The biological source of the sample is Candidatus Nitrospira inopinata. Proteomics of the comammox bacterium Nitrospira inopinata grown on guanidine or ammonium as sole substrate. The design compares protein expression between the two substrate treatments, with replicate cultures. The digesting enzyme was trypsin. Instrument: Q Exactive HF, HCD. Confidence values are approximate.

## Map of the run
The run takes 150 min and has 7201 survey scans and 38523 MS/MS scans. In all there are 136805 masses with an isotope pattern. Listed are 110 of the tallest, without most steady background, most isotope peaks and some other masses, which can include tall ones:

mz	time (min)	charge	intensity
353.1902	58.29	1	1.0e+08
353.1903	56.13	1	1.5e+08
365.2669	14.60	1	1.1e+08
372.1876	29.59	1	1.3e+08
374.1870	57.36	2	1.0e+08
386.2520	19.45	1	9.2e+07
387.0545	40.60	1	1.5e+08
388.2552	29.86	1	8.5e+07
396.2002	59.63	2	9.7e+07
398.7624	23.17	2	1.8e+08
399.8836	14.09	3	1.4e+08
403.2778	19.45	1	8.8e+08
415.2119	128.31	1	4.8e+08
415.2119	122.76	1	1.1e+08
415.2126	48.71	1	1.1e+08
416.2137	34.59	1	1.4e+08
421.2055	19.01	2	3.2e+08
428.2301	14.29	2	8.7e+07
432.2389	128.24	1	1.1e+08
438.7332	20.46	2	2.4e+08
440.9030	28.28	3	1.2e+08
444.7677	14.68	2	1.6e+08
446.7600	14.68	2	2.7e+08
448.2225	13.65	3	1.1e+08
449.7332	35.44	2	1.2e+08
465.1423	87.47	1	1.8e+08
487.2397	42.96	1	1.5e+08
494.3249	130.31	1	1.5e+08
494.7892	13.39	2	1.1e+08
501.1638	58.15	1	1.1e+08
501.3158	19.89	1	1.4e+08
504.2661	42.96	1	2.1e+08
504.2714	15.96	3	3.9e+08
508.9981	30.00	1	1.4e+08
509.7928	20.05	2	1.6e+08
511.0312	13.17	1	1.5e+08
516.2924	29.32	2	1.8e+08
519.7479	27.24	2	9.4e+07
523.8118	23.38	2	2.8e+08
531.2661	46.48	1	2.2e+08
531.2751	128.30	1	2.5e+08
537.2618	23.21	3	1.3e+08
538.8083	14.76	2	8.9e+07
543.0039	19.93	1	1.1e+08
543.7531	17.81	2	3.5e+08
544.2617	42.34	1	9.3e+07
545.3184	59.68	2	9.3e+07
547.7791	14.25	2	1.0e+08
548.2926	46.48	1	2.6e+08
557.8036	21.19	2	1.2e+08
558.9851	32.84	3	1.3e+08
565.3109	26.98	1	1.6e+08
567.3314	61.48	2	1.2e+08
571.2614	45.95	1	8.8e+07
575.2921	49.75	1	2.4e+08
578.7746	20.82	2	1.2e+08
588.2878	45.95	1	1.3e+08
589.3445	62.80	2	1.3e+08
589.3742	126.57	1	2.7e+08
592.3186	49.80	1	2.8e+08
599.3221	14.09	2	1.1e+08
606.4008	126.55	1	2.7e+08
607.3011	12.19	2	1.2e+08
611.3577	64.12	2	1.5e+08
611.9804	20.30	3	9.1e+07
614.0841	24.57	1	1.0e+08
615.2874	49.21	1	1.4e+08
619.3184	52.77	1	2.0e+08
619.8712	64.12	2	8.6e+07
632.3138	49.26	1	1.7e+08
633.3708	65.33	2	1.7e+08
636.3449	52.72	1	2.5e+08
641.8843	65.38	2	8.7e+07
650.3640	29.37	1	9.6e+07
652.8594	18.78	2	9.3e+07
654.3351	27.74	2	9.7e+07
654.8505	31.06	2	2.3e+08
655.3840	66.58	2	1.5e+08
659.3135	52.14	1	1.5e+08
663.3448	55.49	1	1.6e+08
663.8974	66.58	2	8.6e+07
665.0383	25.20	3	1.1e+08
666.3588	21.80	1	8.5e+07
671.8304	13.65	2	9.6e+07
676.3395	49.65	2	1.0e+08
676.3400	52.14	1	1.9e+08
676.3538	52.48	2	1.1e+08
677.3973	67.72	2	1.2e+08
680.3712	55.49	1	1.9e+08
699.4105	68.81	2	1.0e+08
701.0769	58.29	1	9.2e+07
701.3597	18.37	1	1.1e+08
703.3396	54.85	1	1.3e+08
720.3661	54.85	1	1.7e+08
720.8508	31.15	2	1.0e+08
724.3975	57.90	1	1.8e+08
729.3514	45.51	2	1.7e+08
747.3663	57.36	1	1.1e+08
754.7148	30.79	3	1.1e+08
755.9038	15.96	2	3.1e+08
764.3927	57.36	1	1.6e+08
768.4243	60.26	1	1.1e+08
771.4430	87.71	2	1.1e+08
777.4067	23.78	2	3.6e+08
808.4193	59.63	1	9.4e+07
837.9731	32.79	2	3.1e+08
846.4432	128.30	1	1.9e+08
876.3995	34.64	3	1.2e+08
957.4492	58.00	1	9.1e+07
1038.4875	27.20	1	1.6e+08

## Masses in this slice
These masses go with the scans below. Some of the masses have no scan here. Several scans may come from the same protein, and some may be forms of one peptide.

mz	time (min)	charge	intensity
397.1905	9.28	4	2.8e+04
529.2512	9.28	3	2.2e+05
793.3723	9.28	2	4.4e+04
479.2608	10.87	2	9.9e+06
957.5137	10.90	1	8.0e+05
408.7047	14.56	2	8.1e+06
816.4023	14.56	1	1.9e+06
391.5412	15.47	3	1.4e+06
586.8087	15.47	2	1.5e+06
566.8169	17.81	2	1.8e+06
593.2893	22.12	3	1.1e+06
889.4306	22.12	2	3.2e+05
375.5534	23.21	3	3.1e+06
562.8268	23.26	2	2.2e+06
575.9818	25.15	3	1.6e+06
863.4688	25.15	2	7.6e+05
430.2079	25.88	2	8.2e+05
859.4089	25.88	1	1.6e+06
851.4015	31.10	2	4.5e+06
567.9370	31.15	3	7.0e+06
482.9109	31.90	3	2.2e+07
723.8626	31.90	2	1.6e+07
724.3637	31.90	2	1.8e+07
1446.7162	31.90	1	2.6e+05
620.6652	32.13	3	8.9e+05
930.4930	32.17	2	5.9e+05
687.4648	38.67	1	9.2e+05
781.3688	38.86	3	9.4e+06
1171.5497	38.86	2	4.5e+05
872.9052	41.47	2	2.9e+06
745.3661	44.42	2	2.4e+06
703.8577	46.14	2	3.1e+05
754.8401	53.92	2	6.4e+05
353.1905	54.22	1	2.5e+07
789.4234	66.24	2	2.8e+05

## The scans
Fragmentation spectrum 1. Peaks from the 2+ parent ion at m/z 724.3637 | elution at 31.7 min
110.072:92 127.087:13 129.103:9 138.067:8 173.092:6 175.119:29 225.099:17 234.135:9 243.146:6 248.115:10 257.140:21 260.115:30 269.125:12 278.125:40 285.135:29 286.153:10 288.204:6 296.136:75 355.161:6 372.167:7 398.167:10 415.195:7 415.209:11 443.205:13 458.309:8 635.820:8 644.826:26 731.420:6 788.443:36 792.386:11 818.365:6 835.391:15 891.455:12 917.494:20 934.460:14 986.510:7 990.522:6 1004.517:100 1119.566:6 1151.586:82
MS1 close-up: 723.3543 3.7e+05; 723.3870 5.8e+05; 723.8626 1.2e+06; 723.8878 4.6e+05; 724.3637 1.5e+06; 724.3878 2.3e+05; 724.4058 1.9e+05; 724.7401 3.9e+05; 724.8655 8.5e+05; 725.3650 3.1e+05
Candidates, best first:
#1 ASHFSEGSWGIIR with an M+1 precursor (secure)
Source protein: Plastocyanin-like domain-containing protein (NITINOP_0723, A0A0S4KVS0, Candidatus Nitrospira)
Matched peaks: y9 1004.52 | immonium H 110.07 | y10 1151.59 | b3 296.14 | b3-18 278.13 | y7 788.44 | y1 175.12 | HF internal 285.14 | y11(2+) 644.83 | HF-28 internal 257.14 | y8 917.49 | SH internal 225.10 | b4 443.21 | a4 415.21 | y4 458.31 | y11-18(2+) 635.82 | SHF internal 372.17 | y9-18 986.51 | y2 288.20 | y6 731.42

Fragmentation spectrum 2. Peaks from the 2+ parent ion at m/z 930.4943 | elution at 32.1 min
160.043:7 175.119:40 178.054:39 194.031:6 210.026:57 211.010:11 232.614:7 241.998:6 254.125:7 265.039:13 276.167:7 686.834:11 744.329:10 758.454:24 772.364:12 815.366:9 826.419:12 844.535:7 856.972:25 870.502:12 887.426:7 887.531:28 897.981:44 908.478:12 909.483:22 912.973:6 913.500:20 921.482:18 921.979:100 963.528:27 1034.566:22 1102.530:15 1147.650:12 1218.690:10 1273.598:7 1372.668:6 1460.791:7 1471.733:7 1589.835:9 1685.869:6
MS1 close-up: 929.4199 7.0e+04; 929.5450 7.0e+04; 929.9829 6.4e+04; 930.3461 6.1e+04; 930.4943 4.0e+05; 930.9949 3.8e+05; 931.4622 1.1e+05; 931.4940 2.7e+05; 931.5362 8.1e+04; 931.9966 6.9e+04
Candidates, best first:
#1 NRENQAIFEGNVVLTR (secure)
Source protein: Organic solvent tolerance-like N-terminal domain-containing protein (NITINOP_1763, A0A0S4KYI0, Candidatus Nitrospira)
Matched peaks: prec-17(2+) 921.98 | y1 175.12 | y7 758.45 | y9 1034.57 | prec-18(2+) 921.48 | b9 1102.53 | y10 1147.65 | b7 826.42 | b12(2+) 686.83 | y11 1218.69 | y14 1589.84 | y2 276.17 | b11 1273.60 | b2-17 254.13 | b13 1471.73 | y13 1460.79 | b15 1685.87 | b12 1372.67

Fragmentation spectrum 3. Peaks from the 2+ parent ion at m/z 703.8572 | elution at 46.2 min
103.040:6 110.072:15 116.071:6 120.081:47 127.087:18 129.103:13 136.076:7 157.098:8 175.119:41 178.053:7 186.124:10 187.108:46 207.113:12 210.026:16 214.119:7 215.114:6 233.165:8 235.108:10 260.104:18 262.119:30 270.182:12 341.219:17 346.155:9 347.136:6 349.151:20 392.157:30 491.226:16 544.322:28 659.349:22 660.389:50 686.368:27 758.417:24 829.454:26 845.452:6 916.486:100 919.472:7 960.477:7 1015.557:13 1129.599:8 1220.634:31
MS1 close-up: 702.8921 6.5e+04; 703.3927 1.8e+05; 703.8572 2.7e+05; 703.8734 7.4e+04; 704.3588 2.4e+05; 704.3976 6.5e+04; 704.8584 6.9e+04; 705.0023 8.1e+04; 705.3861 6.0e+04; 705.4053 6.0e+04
Candidates, best first:
#1 [Carbamyl]-SFNVSAVDQQIR (probable)
Source protein: Plastocyanin-like domain-containing protein (NITINOP_0723, A0A0S4KVS0, Candidatus Nitrospira)
Matched peaks: y8 916.49 | immonium F 120.08 | VS internal 187.11 | y1 175.12 | b3 392.16 | FN internal 262.12 | y4 544.32 | y7 829.45 | y6 758.42 | y5 659.35 | b2-18 260.10 | b4 491.23 | y9 1015.56 | NV-28 internal 186.12 | y10 1129.60 | NV internal 214.12

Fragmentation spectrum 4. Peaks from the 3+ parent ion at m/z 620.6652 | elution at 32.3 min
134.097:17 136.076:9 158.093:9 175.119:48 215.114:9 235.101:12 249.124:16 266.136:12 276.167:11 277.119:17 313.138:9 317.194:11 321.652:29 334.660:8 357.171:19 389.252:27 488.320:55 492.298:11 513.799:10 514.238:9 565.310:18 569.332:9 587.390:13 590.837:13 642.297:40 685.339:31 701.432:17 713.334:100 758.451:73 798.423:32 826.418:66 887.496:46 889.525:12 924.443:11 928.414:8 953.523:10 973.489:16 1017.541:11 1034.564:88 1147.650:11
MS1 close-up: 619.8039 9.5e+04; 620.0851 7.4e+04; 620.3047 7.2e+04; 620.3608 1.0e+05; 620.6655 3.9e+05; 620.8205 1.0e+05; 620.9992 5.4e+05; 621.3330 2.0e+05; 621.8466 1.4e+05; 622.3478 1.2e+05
Same neutral mass as scan 2, in a different charge state and at about the same time. Shared peaks include scan 2's b7, y1, y2, y7, y9 and y10.
Candidates, best first:
#1 NRENQAIFEGNVVLTR (secure)
Source protein: Organic solvent tolerance-like N-terminal domain-containing protein (NITINOP_1763, A0A0S4KYI0, Candidatus Nitrospira)
Matched peaks: b6 713.33 | y9 1034.56 | y7 758.45 | b7 826.42 | y4 488.32 | y1 175.12 | y8 887.50 | b5 642.30 | a7 798.42 | a6 685.34 | b5(2+) 321.65 | y3 389.25 | b6(2+) 357.17 | y6 701.43 | FE internal 277.12 | b8 973.49 | FE-28 internal 249.12 | y5 587.39 | y2 276.17 | y9-17 1017.54 | y10 1147.65 | b4 514.24 | b5-17(2+) 313.14 | y1-17 158.09

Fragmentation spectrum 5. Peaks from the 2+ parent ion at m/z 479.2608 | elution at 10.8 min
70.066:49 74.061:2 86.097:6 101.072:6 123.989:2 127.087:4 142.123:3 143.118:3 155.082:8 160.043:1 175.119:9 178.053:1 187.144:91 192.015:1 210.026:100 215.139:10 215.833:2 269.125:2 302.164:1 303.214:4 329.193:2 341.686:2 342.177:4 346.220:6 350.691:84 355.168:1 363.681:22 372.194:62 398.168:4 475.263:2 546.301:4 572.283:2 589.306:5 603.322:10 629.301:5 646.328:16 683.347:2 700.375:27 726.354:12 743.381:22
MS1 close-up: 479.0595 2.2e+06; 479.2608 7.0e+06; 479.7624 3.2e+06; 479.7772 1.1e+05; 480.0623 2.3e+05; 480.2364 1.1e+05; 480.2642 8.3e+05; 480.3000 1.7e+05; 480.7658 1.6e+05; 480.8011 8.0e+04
Candidates, best first:
#1 TIPGNEK[Carbamyl]R (probable)
Source protein: Plastocyanin-like domain-containing protein (NITINOP_0723, A0A0S4KVS0, Candidatus Nitrospira)
Matched peaks: a2 187.14 | y6(2+) 372.19 | immonium P 70.07 | y6-17(2+) 363.68 | y6 743.38 | y5 646.33 | y6-17 726.35 | b2 215.14 | y1 175.12 | PG internal 155.08 | y2 346.22 | immonium L/I 86.10 | y5-17 629.30 | y4 589.31 | PGNE internal 398.17 | PG-28 internal 127.09 | PGN internal 269.13 | y4-17 572.28 | a1 74.06 | y2-17 329.19 | y3 475.26

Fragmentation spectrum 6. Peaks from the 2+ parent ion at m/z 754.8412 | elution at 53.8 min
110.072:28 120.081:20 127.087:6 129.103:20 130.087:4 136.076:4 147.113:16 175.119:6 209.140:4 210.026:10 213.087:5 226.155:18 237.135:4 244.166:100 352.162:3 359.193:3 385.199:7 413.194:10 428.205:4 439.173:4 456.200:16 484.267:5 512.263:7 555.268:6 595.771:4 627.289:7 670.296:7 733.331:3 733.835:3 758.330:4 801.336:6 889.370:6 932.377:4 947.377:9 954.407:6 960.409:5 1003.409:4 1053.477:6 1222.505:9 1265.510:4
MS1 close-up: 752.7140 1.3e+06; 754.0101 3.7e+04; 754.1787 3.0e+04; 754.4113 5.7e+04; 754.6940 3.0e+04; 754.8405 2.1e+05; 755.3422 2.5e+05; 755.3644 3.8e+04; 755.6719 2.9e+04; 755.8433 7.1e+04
Candidates, best first:
#1 [Carbamyl]-AGFHVDMMAFDPK (favoured)
Source protein: Plastocyanin-like domain-containing protein (NITINOP_0723, A0A0S4KVS0, Candidatus Nitrospira), if the peptide is right
Matched peaks: y2 244.17 | immonium H 110.07 | y1-18 129.10 | immonium F 120.08 | y2-18 226.16 | b4 456.20 | y1 147.11 | b6 670.30 | y8 954.41 | y9 1053.48 | b7 801.34 | b5 555.27 | DP internal 213.09 | a4 428.21 | b8 932.38 | HV internal 237.14 | b11 1265.51 | y1-17 130.09 | b9 1003.41 | y10(2+) 595.77 | HV-28 internal 209.14 | y3 359.19 | HVD internal 352.16

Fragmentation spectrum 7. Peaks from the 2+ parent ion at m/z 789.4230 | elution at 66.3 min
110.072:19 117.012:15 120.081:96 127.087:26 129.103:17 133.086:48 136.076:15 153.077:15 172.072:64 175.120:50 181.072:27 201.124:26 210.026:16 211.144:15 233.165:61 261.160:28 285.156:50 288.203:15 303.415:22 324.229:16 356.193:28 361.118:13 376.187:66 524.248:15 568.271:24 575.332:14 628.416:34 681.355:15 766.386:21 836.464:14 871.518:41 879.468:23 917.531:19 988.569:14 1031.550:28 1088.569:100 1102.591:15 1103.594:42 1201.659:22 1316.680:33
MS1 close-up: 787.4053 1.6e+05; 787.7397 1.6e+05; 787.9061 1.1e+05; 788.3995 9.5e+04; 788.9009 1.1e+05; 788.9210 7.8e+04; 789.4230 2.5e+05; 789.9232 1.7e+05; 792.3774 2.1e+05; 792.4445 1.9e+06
Candidates, best first:
#1 FLDIGC[Carbamidomethyl]GWGGLIIR with an M+1 precursor (secure)
Source protein: Putative fatty acid methyltransferase (NITINOP_2220, A0A0S4KVF1, Candidatus Nitrospira)
Matched peaks: y10 1088.57 | immonium F 120.08 | b3 376.19 | a2 233.17 | y1 175.12 | y8 871.52 | y6 628.42 | y12 1316.68 | b2 261.16 | y9 1031.55 | y11 1201.66 | y2 288.20

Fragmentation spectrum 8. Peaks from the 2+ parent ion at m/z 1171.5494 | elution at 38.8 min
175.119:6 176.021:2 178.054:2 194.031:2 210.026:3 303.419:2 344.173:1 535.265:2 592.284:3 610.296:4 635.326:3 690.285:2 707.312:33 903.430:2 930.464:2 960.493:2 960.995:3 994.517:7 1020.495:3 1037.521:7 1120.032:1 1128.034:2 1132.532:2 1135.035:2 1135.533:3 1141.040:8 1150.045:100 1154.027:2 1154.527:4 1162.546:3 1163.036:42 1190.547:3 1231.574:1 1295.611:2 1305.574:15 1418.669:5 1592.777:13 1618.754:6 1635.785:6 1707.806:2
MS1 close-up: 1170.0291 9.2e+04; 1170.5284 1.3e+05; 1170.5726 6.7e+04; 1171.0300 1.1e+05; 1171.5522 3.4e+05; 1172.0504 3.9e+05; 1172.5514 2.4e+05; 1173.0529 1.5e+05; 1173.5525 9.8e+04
Candidates, best first:
#1 GSQYRDPVTGEDISMK[Carbamyl]SSWR (uncertain)
Source protein: Plastocyanin-like domain-containing protein (NITINOP_0723, A0A0S4KVS0, Candidatus Nitrospira), if the peptide is right
Matched peaks: prec-17(2+) 1163.04 | b6 707.31 | b12 1305.57 | y8 1037.52 | y14-17 1618.75 | y1 175.12 | y14 1635.79 | b13 1418.67 | b5 592.28 | prec-18(2+) 1162.55 | y8-17 1020.50 | b11 1190.55 | y9-17 1135.53 | b6-17 690.29 | b8 903.43 | y4 535.27 | y2-17 344.17

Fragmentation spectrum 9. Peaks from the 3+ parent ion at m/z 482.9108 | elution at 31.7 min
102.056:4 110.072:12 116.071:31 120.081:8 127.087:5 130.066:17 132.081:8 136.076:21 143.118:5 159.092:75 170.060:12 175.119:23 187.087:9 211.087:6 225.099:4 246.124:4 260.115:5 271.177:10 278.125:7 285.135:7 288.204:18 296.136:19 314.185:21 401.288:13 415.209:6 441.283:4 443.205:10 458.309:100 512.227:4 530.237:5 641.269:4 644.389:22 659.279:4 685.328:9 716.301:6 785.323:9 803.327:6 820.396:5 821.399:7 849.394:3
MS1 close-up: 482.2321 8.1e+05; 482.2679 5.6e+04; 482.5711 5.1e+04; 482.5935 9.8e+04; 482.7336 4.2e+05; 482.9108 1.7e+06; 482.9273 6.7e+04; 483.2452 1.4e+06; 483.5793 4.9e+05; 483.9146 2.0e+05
Candidates, best first:
#1 ASHFSEGSWGIIR (secure)
Source protein: Plastocyanin-like domain-containing protein (NITINOP_0723, A0A0S4KVS0, Candidatus Nitrospira)
Matched peaks: y4 458.31 | immonium W 159.09 | y1 175.12 | y5 644.39 | y5-17(2+) 314.19 | b3 296.14 | y2 288.20 | y3 401.29 | immonium H 110.07 | b4 443.21 | y2-17 271.18 | b8-18 785.32 | immonium F 120.08 | b3-18 278.13 | HF internal 285.14 | b7 716.30 | a4 415.21 | b8 803.33 | b5 530.24 | y4-17 441.28 | immonium E 102.06 | b6 659.28 | b6-18 641.27 | SH internal 225.10 | b5-18 512.23

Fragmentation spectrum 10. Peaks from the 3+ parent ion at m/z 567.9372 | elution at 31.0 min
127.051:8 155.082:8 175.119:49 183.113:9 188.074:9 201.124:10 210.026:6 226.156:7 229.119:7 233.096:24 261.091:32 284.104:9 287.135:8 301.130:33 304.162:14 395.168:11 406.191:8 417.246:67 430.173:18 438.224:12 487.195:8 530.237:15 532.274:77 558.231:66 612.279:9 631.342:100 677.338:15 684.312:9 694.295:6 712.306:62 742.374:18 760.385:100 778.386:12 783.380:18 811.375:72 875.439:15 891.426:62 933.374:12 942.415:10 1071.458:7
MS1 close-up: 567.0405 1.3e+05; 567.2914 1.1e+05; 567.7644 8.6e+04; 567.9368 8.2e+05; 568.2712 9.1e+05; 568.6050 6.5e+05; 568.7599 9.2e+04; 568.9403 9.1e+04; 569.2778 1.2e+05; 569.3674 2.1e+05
Candidates, best first:
#1 YHEGAPGVMEVDLER (secure)
Source protein: Plastocyanin-like domain-containing protein (NITINOP_0723, A0A0S4KVS0, Candidatus Nitrospira)
Matched peaks: y6 760.39 | y5 631.34 | y4 532.27 | b8 811.38 | y3 417.25 | b5 558.23 | y7 891.43 | b7 712.31 | y1 175.12 | b2 301.13 | ME internal 261.09 | ME-28 internal 233.10 | a8 783.38 | b3 430.17 | y6-18 742.37 | a5 530.24 | y2 304.16 | HEGA internal 395.17 | EV-28 internal 201.12 | b9 942.42 | a7 684.31 | PG internal 155.08 | b4 487.20 | y2-17 287.14 | b8(2+) 406.19 | b10 1071.46 | EV internal 229.12 | b7-18 694.30

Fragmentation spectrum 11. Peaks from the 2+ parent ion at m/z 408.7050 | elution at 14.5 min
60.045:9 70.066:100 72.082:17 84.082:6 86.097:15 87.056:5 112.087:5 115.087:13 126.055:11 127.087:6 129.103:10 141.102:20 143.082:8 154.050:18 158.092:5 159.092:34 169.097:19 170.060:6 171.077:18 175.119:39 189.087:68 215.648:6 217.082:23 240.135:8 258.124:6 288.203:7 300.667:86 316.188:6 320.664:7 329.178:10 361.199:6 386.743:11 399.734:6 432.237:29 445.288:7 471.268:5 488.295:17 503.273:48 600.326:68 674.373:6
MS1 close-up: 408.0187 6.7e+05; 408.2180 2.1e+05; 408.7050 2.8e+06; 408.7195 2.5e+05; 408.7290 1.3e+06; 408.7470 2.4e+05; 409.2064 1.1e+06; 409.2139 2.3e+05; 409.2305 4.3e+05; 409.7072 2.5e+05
Candidates, best first:
#1 SEPAAWR (probable)
Source protein: Plastocyanin-like domain-containing protein (NITINOP_0723, A0A0S4KVS0, Candidatus Nitrospira)
Matched peaks: immonium P 70.07 | y5(2+) 300.67 | a2 189.09 | y5 600.33 | y4 503.27 | y1 175.12 | immonium W 159.09 | y3 432.24 | b2 217.08 | PA-28 internal 141.10 | PA internal 169.10 | AA-28 internal 115.09 | a1 60.05 | PAA internal 240.14 | AA internal 143.08 | y2 361.20 | AW internal 258.12 | y1-17 158.09 | immonium R-17 112.09

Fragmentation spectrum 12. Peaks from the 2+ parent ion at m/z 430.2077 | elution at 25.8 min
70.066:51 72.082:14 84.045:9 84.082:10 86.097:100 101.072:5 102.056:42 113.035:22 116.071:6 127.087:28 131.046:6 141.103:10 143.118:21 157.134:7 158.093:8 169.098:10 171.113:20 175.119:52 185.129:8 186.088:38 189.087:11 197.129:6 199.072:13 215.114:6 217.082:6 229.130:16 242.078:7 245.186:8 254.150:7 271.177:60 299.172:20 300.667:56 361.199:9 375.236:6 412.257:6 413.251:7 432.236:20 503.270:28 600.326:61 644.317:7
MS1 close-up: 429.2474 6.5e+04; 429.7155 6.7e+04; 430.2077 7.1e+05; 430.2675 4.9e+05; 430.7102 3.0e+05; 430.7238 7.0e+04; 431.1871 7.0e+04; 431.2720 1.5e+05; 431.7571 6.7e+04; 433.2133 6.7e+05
Compared with scan 11, this peptide measures about 43.01 Da heavier. The peaks in common include scan 11's y1, y2, y3, y4, y5 and y5(2+).
Candidates, best first:
#1 [Carbamyl]-SEPAAWR (probable)
Source protein: Plastocyanin-like domain-containing protein (NITINOP_0723, A0A0S4KVS0, Candidatus Nitrospira)
Matched peaks: y5 600.33 | y5(2+) 300.67 | y1 175.12 | immonium P 70.07 | immonium E 102.06 | y4 503.27 | y3 432.24 | immonium E-18 84.05 | y2 361.20 | y1-17 158.09 | b2-18 242.08 | b1 131.05

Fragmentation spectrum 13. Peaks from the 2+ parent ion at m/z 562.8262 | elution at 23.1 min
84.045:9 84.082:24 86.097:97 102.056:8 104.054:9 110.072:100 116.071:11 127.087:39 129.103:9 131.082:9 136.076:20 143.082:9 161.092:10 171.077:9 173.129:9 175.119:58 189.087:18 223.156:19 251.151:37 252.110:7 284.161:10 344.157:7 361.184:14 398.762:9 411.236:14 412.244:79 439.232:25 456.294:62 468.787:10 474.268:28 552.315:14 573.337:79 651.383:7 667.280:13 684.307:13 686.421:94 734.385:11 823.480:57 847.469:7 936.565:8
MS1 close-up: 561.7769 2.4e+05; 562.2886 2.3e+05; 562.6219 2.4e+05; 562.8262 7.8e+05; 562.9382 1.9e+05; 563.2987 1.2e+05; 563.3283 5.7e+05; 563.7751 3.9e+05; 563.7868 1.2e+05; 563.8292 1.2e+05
Candidates, best first:
#1 STIHLVIGER (secure)
Source protein: Plastocyanin-like domain-containing protein (NITINOP_0723, A0A0S4KVS0, Candidatus Nitrospira)
Matched peaks: immonium H 110.07 | immonium L/I 86.10 | y6 686.42 | y7(2+) 412.24 | y5 573.34 | y1 175.12 | y7 823.48 | IH internal 251.15 | y4 474.27 | b4 439.23 | IH-28 internal 223.16 | b2 189.09 | y3 361.18 | a4 411.24 | b5 552.32 | b3-18 284.16 | y8(2+) 468.79 | a2 161.09 | immonium E-18 84.05 | b2-18 171.08 | immonium E 102.06 | y8 936.57 | y3-17 344.16 | b6 651.38

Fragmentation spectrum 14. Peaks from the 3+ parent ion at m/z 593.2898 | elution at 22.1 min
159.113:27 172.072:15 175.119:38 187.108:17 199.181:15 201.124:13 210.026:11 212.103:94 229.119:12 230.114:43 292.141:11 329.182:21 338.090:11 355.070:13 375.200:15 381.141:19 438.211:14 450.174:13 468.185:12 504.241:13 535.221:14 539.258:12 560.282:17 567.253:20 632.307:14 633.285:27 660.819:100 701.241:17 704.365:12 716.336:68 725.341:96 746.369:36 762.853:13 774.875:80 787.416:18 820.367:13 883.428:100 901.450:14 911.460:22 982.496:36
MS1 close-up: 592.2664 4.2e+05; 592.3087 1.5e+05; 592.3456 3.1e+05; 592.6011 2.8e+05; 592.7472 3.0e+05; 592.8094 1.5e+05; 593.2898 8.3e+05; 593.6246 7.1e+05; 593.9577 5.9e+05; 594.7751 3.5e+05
Candidates, best first:
#1 [Carbamyl]-SVVEGGSHVHIEEAER (probable)
Source protein: Organic solvent tolerance-like N-terminal domain-containing protein (NITINOP_1763, A0A0S4KYI0, Candidatus Nitrospira)
Matched peaks: y12(2+) 660.82 | y7 883.43 | y13(2+) 725.34 | b2-18 212.10 | y14(2+) 774.88 | y13-18(2+) 716.34 | b2 230.11 | y1 175.12 | y6 746.37 | y8 982.50 | y5 633.29 | b3 329.18 | y9(2+) 560.28 | y3 375.20 | y11(2+) 632.31 | VE-28 internal 201.12 | y4 504.24 | VE internal 229.12

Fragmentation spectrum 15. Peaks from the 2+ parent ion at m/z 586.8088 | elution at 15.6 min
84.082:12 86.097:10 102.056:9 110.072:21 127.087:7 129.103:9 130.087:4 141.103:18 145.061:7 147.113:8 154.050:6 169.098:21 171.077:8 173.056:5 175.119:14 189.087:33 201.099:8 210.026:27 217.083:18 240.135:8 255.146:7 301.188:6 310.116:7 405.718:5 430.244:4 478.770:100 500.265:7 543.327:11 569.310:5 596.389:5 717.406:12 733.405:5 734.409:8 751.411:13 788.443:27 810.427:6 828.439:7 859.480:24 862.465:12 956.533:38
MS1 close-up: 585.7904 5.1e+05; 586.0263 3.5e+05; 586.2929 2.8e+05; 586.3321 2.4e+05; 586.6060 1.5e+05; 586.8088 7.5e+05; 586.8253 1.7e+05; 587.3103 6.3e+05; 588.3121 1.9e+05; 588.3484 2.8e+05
Relative to scan 11, the neutral mass is about 356.21 Da heavier. The peaks in common include scan 11's b2. Moved by the same mass, divided by the ion's charge: that scan's y2 to 717.41 (y5 here), y3 to 788.44 (y6 here), y4 to 859.48 (y7 here), y5 to 956.53 (y8 here), y5(2+) to 478.77 (y8(2+) here).
Candidates, best first:
#1 SEPAAWRVEK (secure)
Source protein: Plastocyanin-like domain-containing protein (NITINOP_0723, A0A0S4KVS0, Candidatus Nitrospira)
Matched peaks: y8(2+) 478.77 | y8 956.53 | a2 189.09 | y6 788.44 | y7 859.48 | PA internal 169.10 | b2 217.08 | PA-28 internal 141.10 | y5 717.41 | immonium K-17 84.08 | y1-18 129.10 | immonium E 102.06 | y1 147.11 | PAA internal 240.14 | y7(2+) 430.24 | y1-17 130.09

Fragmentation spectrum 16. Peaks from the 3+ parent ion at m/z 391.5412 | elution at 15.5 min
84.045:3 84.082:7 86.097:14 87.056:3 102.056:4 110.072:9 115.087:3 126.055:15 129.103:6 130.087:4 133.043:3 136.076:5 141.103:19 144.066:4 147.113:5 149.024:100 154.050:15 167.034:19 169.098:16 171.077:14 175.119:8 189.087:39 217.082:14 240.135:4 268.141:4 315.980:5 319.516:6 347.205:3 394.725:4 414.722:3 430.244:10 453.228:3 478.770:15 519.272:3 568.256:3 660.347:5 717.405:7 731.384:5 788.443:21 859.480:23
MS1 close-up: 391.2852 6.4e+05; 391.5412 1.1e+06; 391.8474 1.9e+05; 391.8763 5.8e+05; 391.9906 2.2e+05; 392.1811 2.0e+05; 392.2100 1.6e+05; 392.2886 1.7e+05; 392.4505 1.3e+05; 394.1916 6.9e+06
Same neutral mass as scan 15, at another charge and at about the same time. Recurring here: that scan's b2, y1, y5, y6, y7, y7(2+) and y8(2+).
Candidates, best first:
#1 SEPAAWRVEK (secure)
Source protein: Plastocyanin-like domain-containing protein (NITINOP_0723, A0A0S4KVS0, Candidatus Nitrospira)
Matched peaks: a2 189.09 | y7 859.48 | y6 788.44 | y8(2+) 478.77 | b2 217.08 | y7(2+) 430.24 | immonium K-17 84.08 | y5 717.41 | y1-18 129.10 | y8(3+) 319.52 | y1 147.11 | y6(2+) 394.73 | immonium E 102.06 | PAA internal 240.14 | y1-17 130.09 | immonium E-18 84.05

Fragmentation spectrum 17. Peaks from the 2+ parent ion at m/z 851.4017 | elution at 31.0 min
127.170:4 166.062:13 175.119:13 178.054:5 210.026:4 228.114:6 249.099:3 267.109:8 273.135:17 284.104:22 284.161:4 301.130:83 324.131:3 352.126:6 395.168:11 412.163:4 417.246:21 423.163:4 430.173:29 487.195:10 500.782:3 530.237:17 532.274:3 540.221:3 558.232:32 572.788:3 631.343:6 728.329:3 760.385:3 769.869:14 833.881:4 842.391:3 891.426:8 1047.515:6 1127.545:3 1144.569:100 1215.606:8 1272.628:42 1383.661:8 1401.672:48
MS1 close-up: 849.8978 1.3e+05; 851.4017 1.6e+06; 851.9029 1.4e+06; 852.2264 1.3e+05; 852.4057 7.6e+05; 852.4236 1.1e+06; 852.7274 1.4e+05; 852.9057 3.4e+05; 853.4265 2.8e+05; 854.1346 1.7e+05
The same neutral mass as scan 10, at another charge and at about the same time. Shared peaks include that scan's b4, b5, y1, y3, y4, y5, y6 and y7.
Candidates, best first:
#1 YHEGAPGVMEVDLER (secure)
Source protein: Plastocyanin-like domain-containing protein (NITINOP_0723, A0A0S4KVS0, Candidatus Nitrospira)
Matched peaks: y10 1144.57 | b2 301.13 | y13 1401.67 | y12 1272.63 | b5 558.23 | b3 430.17 | y3 417.25 | a2 273.14 | a5 530.24 | y14(2+) 769.87 | y1 175.12 | HEGA internal 395.17 | b4 487.20 | y13-18 1383.66 | HE internal 267.11 | y11 1215.61 | y7 891.43 | y5 631.34 | y9 1047.52 | b3-18 412.16 | prec-18(2+) 842.39 | y4 532.27 | b5-18 540.22 | y6 760.39 | HEG internal 324.13 | y10(2+) 572.79 | HE-18 internal 249.10 | y10-17 1127.55

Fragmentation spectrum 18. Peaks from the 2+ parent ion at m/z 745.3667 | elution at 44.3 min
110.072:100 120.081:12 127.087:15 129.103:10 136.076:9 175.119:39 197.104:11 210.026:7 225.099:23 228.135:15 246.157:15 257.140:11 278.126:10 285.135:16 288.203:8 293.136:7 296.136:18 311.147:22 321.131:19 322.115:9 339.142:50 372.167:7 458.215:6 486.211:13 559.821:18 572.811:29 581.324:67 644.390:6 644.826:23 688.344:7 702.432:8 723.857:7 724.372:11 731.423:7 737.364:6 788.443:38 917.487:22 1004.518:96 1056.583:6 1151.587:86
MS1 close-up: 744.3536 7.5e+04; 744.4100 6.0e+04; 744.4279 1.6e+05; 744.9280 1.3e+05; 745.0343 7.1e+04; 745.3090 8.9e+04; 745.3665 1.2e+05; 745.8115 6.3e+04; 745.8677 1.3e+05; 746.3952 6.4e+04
Against scan 9, the neutral mass is about 43.01 Da heavier. The peaks in common include that scan's y1, y2 and y5. Moved by the same mass: scan 9's b3 to 339.14, b4 to 486.21.
Candidates, best first:
#1 [Carbamyl]-ASHFSEGSWGIIR (probable)
Source protein: Plastocyanin-like domain-containing protein (NITINOP_0723, A0A0S4KVS0, Candidatus Nitrospira)
Matched peaks: immonium H 110.07 | y9 1004.52 | y10 1151.59 | b3 339.14 | y1 175.12 | y7 788.44 | SH internal 225.10 | y11(2+) 644.83 | y8 917.49 | a3 311.15 | b3-18 321.13 | HF internal 285.14 | b4 486.21 | immonium F 120.08 | SH-28 internal 197.10 | HF-28 internal 257.14 | y2 288.20 | SHF internal 372.17 | y6 731.42 | y12(2+) 688.34 | y5 644.39 | a4 458.22

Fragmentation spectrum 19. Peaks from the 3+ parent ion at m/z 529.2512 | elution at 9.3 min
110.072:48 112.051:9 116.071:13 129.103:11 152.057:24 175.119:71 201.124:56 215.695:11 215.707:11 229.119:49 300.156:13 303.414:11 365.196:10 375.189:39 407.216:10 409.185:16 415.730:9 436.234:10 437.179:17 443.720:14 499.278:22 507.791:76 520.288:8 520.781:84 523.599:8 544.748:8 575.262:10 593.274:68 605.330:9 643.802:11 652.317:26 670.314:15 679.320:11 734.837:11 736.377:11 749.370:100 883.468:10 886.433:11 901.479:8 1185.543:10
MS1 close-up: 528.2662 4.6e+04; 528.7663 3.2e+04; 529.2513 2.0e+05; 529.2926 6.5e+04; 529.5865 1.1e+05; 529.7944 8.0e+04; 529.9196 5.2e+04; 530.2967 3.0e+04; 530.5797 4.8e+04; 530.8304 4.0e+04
Candidates, best first:
#1 VEATPSDHPPHQDR (secure)
Source protein: Putative fatty acid methyltransferase (NITINOP_2220, A0A0S4KVF1, Candidatus Nitrospira)
Matched peaks: y6 749.37 | y1 175.12 | y10(2+) 593.27 | a2 201.12 | b2 229.12 | immonium H 110.07 | y6(2+) 375.19 | y5 652.32 | PSDH internal 437.18 | y12-18(2+) 670.31 | y7(2+) 443.72 | b3 300.16 | y11(2+) 643.80 | y13-18(2+) 734.84 | y7 886.43 | y12(2+) 679.32 | y10 1185.54 | PPHQD internal 575.26 | y9(2+) 544.75

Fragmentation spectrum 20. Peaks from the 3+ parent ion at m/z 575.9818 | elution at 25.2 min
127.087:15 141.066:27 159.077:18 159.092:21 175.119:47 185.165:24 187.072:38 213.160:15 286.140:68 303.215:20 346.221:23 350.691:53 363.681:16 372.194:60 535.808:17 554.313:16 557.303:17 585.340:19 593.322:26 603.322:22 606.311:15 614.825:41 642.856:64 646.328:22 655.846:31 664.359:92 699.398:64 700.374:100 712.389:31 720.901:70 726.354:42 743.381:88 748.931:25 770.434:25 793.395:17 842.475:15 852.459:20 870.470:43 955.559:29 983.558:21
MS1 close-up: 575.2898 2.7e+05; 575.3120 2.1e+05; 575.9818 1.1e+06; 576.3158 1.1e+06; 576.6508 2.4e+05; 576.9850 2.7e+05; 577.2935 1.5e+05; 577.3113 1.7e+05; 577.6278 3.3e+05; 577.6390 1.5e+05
Against scan 5, this peptide measures about 768.42 Da heavier. Recurring here: that scan's y1, y2, y5, y6 and y6(2+). Moved by the same mass: scan 5's b2 to 983.56 (b9 here).
Candidates, best first:
#1 ADVLVDRTIPGNEK[Carbamyl]R (probable)
Source protein: Plastocyanin-like domain-containing protein (NITINOP_0723, A0A0S4KVS0, Candidatus Nitrospira)
Matched peaks: y11(2+) 664.36 | y6 743.38 | y12(2+) 720.90 | b3 286.14 | y6(2+) 372.19 | y1 175.12 | b8 870.47 | y6-17 726.35 | y10(2+) 614.83 | b2 187.07 | y11-17(2+) 655.85 | y12-17(2+) 712.39 | a9 955.56 | y13(2+) 770.43 | VL-28 internal 185.17 | y2 346.22 | y5 646.33 | b9 983.56 | b8-18 852.46 | a2 159.08 | y6-17(2+) 363.68 | a8 842.48 | VL internal 213.16 | y10-17(2+) 606.31

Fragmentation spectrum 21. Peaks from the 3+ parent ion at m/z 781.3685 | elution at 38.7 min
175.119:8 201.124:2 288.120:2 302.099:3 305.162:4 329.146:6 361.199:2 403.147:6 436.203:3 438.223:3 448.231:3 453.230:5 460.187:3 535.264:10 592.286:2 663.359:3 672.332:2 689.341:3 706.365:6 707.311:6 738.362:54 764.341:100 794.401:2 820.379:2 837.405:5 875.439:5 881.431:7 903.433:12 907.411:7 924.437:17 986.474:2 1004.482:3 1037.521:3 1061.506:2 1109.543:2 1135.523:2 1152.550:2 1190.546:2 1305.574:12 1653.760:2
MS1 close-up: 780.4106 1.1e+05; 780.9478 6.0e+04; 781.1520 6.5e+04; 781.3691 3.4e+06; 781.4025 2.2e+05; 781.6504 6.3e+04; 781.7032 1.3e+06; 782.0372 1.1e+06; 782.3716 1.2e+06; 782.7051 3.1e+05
Candidates, best first:
#1 GSQYRDPVTGEDISMK[Carbamyl]SSWR (probable)
Source protein: Plastocyanin-like domain-containing protein (NITINOP_0723, A0A0S4KVS0, Candidatus Nitrospira)
Matched peaks: y7 924.44 | b12 1305.57 | b8 903.43 | y4 535.26 | y1 175.12 | y7-17 907.41 | y5 706.37 | b6 707.31 | TGED internal 403.15 | y6 837.41 | a8 875.44 | y3 448.23 | b9 1004.48 | GED internal 302.10 | y5-17 689.34 | y8 1037.52 | b11 1190.55 | y6-17 820.38 | y2 361.20 | b10 1061.51 | y9 1152.55 | TGE internal 288.12 | b5 592.29 | b9-18 986.47 | y9-17 1135.52

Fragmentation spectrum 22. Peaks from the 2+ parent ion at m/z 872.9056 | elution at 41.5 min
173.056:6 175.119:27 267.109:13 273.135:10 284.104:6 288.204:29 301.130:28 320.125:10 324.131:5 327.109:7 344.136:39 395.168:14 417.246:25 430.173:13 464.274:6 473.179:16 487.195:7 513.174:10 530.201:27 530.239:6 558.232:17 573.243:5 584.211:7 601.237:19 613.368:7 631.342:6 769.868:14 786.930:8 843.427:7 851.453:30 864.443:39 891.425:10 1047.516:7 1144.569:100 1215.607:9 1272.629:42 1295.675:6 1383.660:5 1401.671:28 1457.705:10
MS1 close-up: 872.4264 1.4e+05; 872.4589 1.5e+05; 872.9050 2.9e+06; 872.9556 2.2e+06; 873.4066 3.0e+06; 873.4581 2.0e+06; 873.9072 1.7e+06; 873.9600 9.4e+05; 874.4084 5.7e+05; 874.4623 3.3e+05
Relative to scan 10, the neutral mass is about 43.01 Da heavier. Recurring here: scan 10's y1, y3, y5 and y7. Shifted by that mass: scan 10's b2 to 344.14, b3 to 473.18, b4 to 530.20, b5 to 601.24.
Candidates, best first:
#1 [Carbamyl]-YHEGAPGVMEVDLER (probable)
Source protein: Plastocyanin-like domain-containing protein (NITINOP_0723, A0A0S4KVS0, Candidatus Nitrospira)
Matched peaks: y10 1144.57 | y12 1272.63 | b2 344.14 | y13 1401.67 | y1 175.12 | b4 530.20 | y3 417.25 | b5 601.24 | b3 473.18 | y14(2+) 769.87 | HEGA internal 395.17 | HE internal 267.11 | y7 891.43 | y11 1215.61 | y9 1047.52 | y5 631.34 | y13-18 1383.66 | HEG internal 324.13 | a5 573.24

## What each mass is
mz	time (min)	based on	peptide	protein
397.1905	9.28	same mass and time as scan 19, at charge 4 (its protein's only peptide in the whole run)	VEATPSDHPPHQDR	Putative fatty acid methyltransferase (A0A0S4KVF1) (rests on one peptide)
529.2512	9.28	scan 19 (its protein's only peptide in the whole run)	VEATPSDHPPHQDR	Putative fatty acid methyltransferase (A0A0S4KVF1) (rests on one peptide)
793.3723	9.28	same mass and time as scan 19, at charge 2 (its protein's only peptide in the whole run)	VEATPSDHPPHQDR	Putative fatty acid methyltransferase (A0A0S4KVF1) (rests on one peptide)
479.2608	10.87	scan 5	TIPGNEK[Carbamyl]R	Plastocyanin-like domain-containing protein (A0A0S4KVS0)
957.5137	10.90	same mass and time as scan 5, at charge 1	TIPGNEK[Carbamyl]R	Plastocyanin-like domain-containing protein (A0A0S4KVS0)
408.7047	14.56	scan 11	SEPAAWR	Plastocyanin-like domain-containing protein (A0A0S4KVS0)
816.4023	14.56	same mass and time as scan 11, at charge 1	SEPAAWR	Plastocyanin-like domain-containing protein (A0A0S4KVS0)
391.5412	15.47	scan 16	SEPAAWRVEK	Plastocyanin-like domain-containing protein (A0A0S4KVS0)
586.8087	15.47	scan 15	SEPAAWRVEK	Plastocyanin-like domain-containing protein (A0A0S4KVS0)
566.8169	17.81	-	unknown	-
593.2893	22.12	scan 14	[Carbamyl]-SVVEGGSHVHIEEAER	Organic solvent tolerance-like N-terminal domain-containing protein (A0A0S4KYI0)
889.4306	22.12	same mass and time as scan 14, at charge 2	[Carbamyl]-SVVEGGSHVHIEEAER	Organic solvent tolerance-like N-terminal domain-containing protein (A0A0S4KYI0)
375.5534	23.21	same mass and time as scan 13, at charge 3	STIHLVIGER	Plastocyanin-like domain-containing protein (A0A0S4KVS0)
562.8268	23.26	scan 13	STIHLVIGER	Plastocyanin-like domain-containing protein (A0A0S4KVS0)
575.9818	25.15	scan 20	ADVLVDRTIPGNEK[Carbamyl]R	Plastocyanin-like domain-containing protein (A0A0S4KVS0)
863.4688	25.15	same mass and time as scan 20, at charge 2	ADVLVDRTIPGNEK[Carbamyl]R	Plastocyanin-like domain-containing protein (A0A0S4KVS0)
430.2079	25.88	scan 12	[Carbamyl]-SEPAAWR	Plastocyanin-like domain-containing protein (A0A0S4KVS0)
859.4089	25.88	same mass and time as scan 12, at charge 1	[Carbamyl]-SEPAAWR	Plastocyanin-like domain-containing protein (A0A0S4KVS0)
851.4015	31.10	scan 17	YHEGAPGVMEVDLER	Plastocyanin-like domain-containing protein (A0A0S4KVS0)
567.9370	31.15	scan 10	YHEGAPGVMEVDLER	Plastocyanin-like domain-containing protein (A0A0S4KVS0)
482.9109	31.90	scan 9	ASHFSEGSWGIIR	Plastocyanin-like domain-containing protein (A0A0S4KVS0)
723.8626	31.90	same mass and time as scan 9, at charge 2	ASHFSEGSWGIIR	Plastocyanin-like domain-containing protein (A0A0S4KVS0)
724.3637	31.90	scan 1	ASHFSEGSWGIIR with an M+1 precursor	Plastocyanin-like domain-containing protein (A0A0S4KVS0)
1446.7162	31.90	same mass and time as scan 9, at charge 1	ASHFSEGSWGIIR	Plastocyanin-like domain-containing protein (A0A0S4KVS0)
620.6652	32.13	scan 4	NRENQAIFEGNVVLTR	Organic solvent tolerance-like N-terminal domain-containing protein (A0A0S4KYI0)
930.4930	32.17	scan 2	NRENQAIFEGNVVLTR	Organic solvent tolerance-like N-terminal domain-containing protein (A0A0S4KYI0)
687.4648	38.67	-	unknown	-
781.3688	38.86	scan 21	GSQYRDPVTGEDISMK[Carbamyl]SSWR	Plastocyanin-like domain-containing protein (A0A0S4KVS0)
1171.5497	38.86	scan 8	GSQYRDPVTGEDISMK[Carbamyl]SSWR (only a guess)	Plastocyanin-like domain-containing protein (A0A0S4KVS0), if the peptide is right
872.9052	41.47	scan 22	[Carbamyl]-YHEGAPGVMEVDLER	Plastocyanin-like domain-containing protein (A0A0S4KVS0)
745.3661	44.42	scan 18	[Carbamyl]-ASHFSEGSWGIIR	Plastocyanin-like domain-containing protein (A0A0S4KVS0)
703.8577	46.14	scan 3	[Carbamyl]-SFNVSAVDQQIR	Plastocyanin-like domain-containing protein (A0A0S4KVS0)
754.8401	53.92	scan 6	[Carbamyl]-AGFHVDMMAFDPK (uncertain)	Plastocyanin-like domain-containing protein (A0A0S4KVS0), if the peptide is right
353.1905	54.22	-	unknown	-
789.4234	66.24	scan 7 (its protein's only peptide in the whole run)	FLDIGC[Carbamidomethyl]GWGGLIIR with an M+1 precursor	Putative fatty acid methyltransferase (A0A0S4KVF1) (rests on one peptide)

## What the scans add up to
- Scans 1, 3, 5, 9, 10, 11, 12, 13, 15, 16, 17, 18, 20, 21 and 22: 9 peptides of Plastocyanin-like domain-containing protein (NITINOP_0723, A0A0S4KVS0, Candidatus Nitrospira). These scans cover residues 1110-1119, 1144-1156, 1190-1216, 1345-1379 and 1417-1426 of its 1577 residues. Scans 6 and 8 may belong here too.
- Scans 2, 4 and 14: 2 peptides of Organic solvent tolerance-like N-terminal domain-containing protein (NITINOP_1763, A0A0S4KYI0, Candidatus Nitrospira). These scans cover residues 51-66 and 171-186 of its 189 residues.
- Scans 7 and 19: 2 peptides of Putative fatty acid methyltransferase (NITINOP_2220, A0A0S4KVF1, Candidatus Nitrospira). These scans cover residues 114-127 and 186-199 of its 420 residues.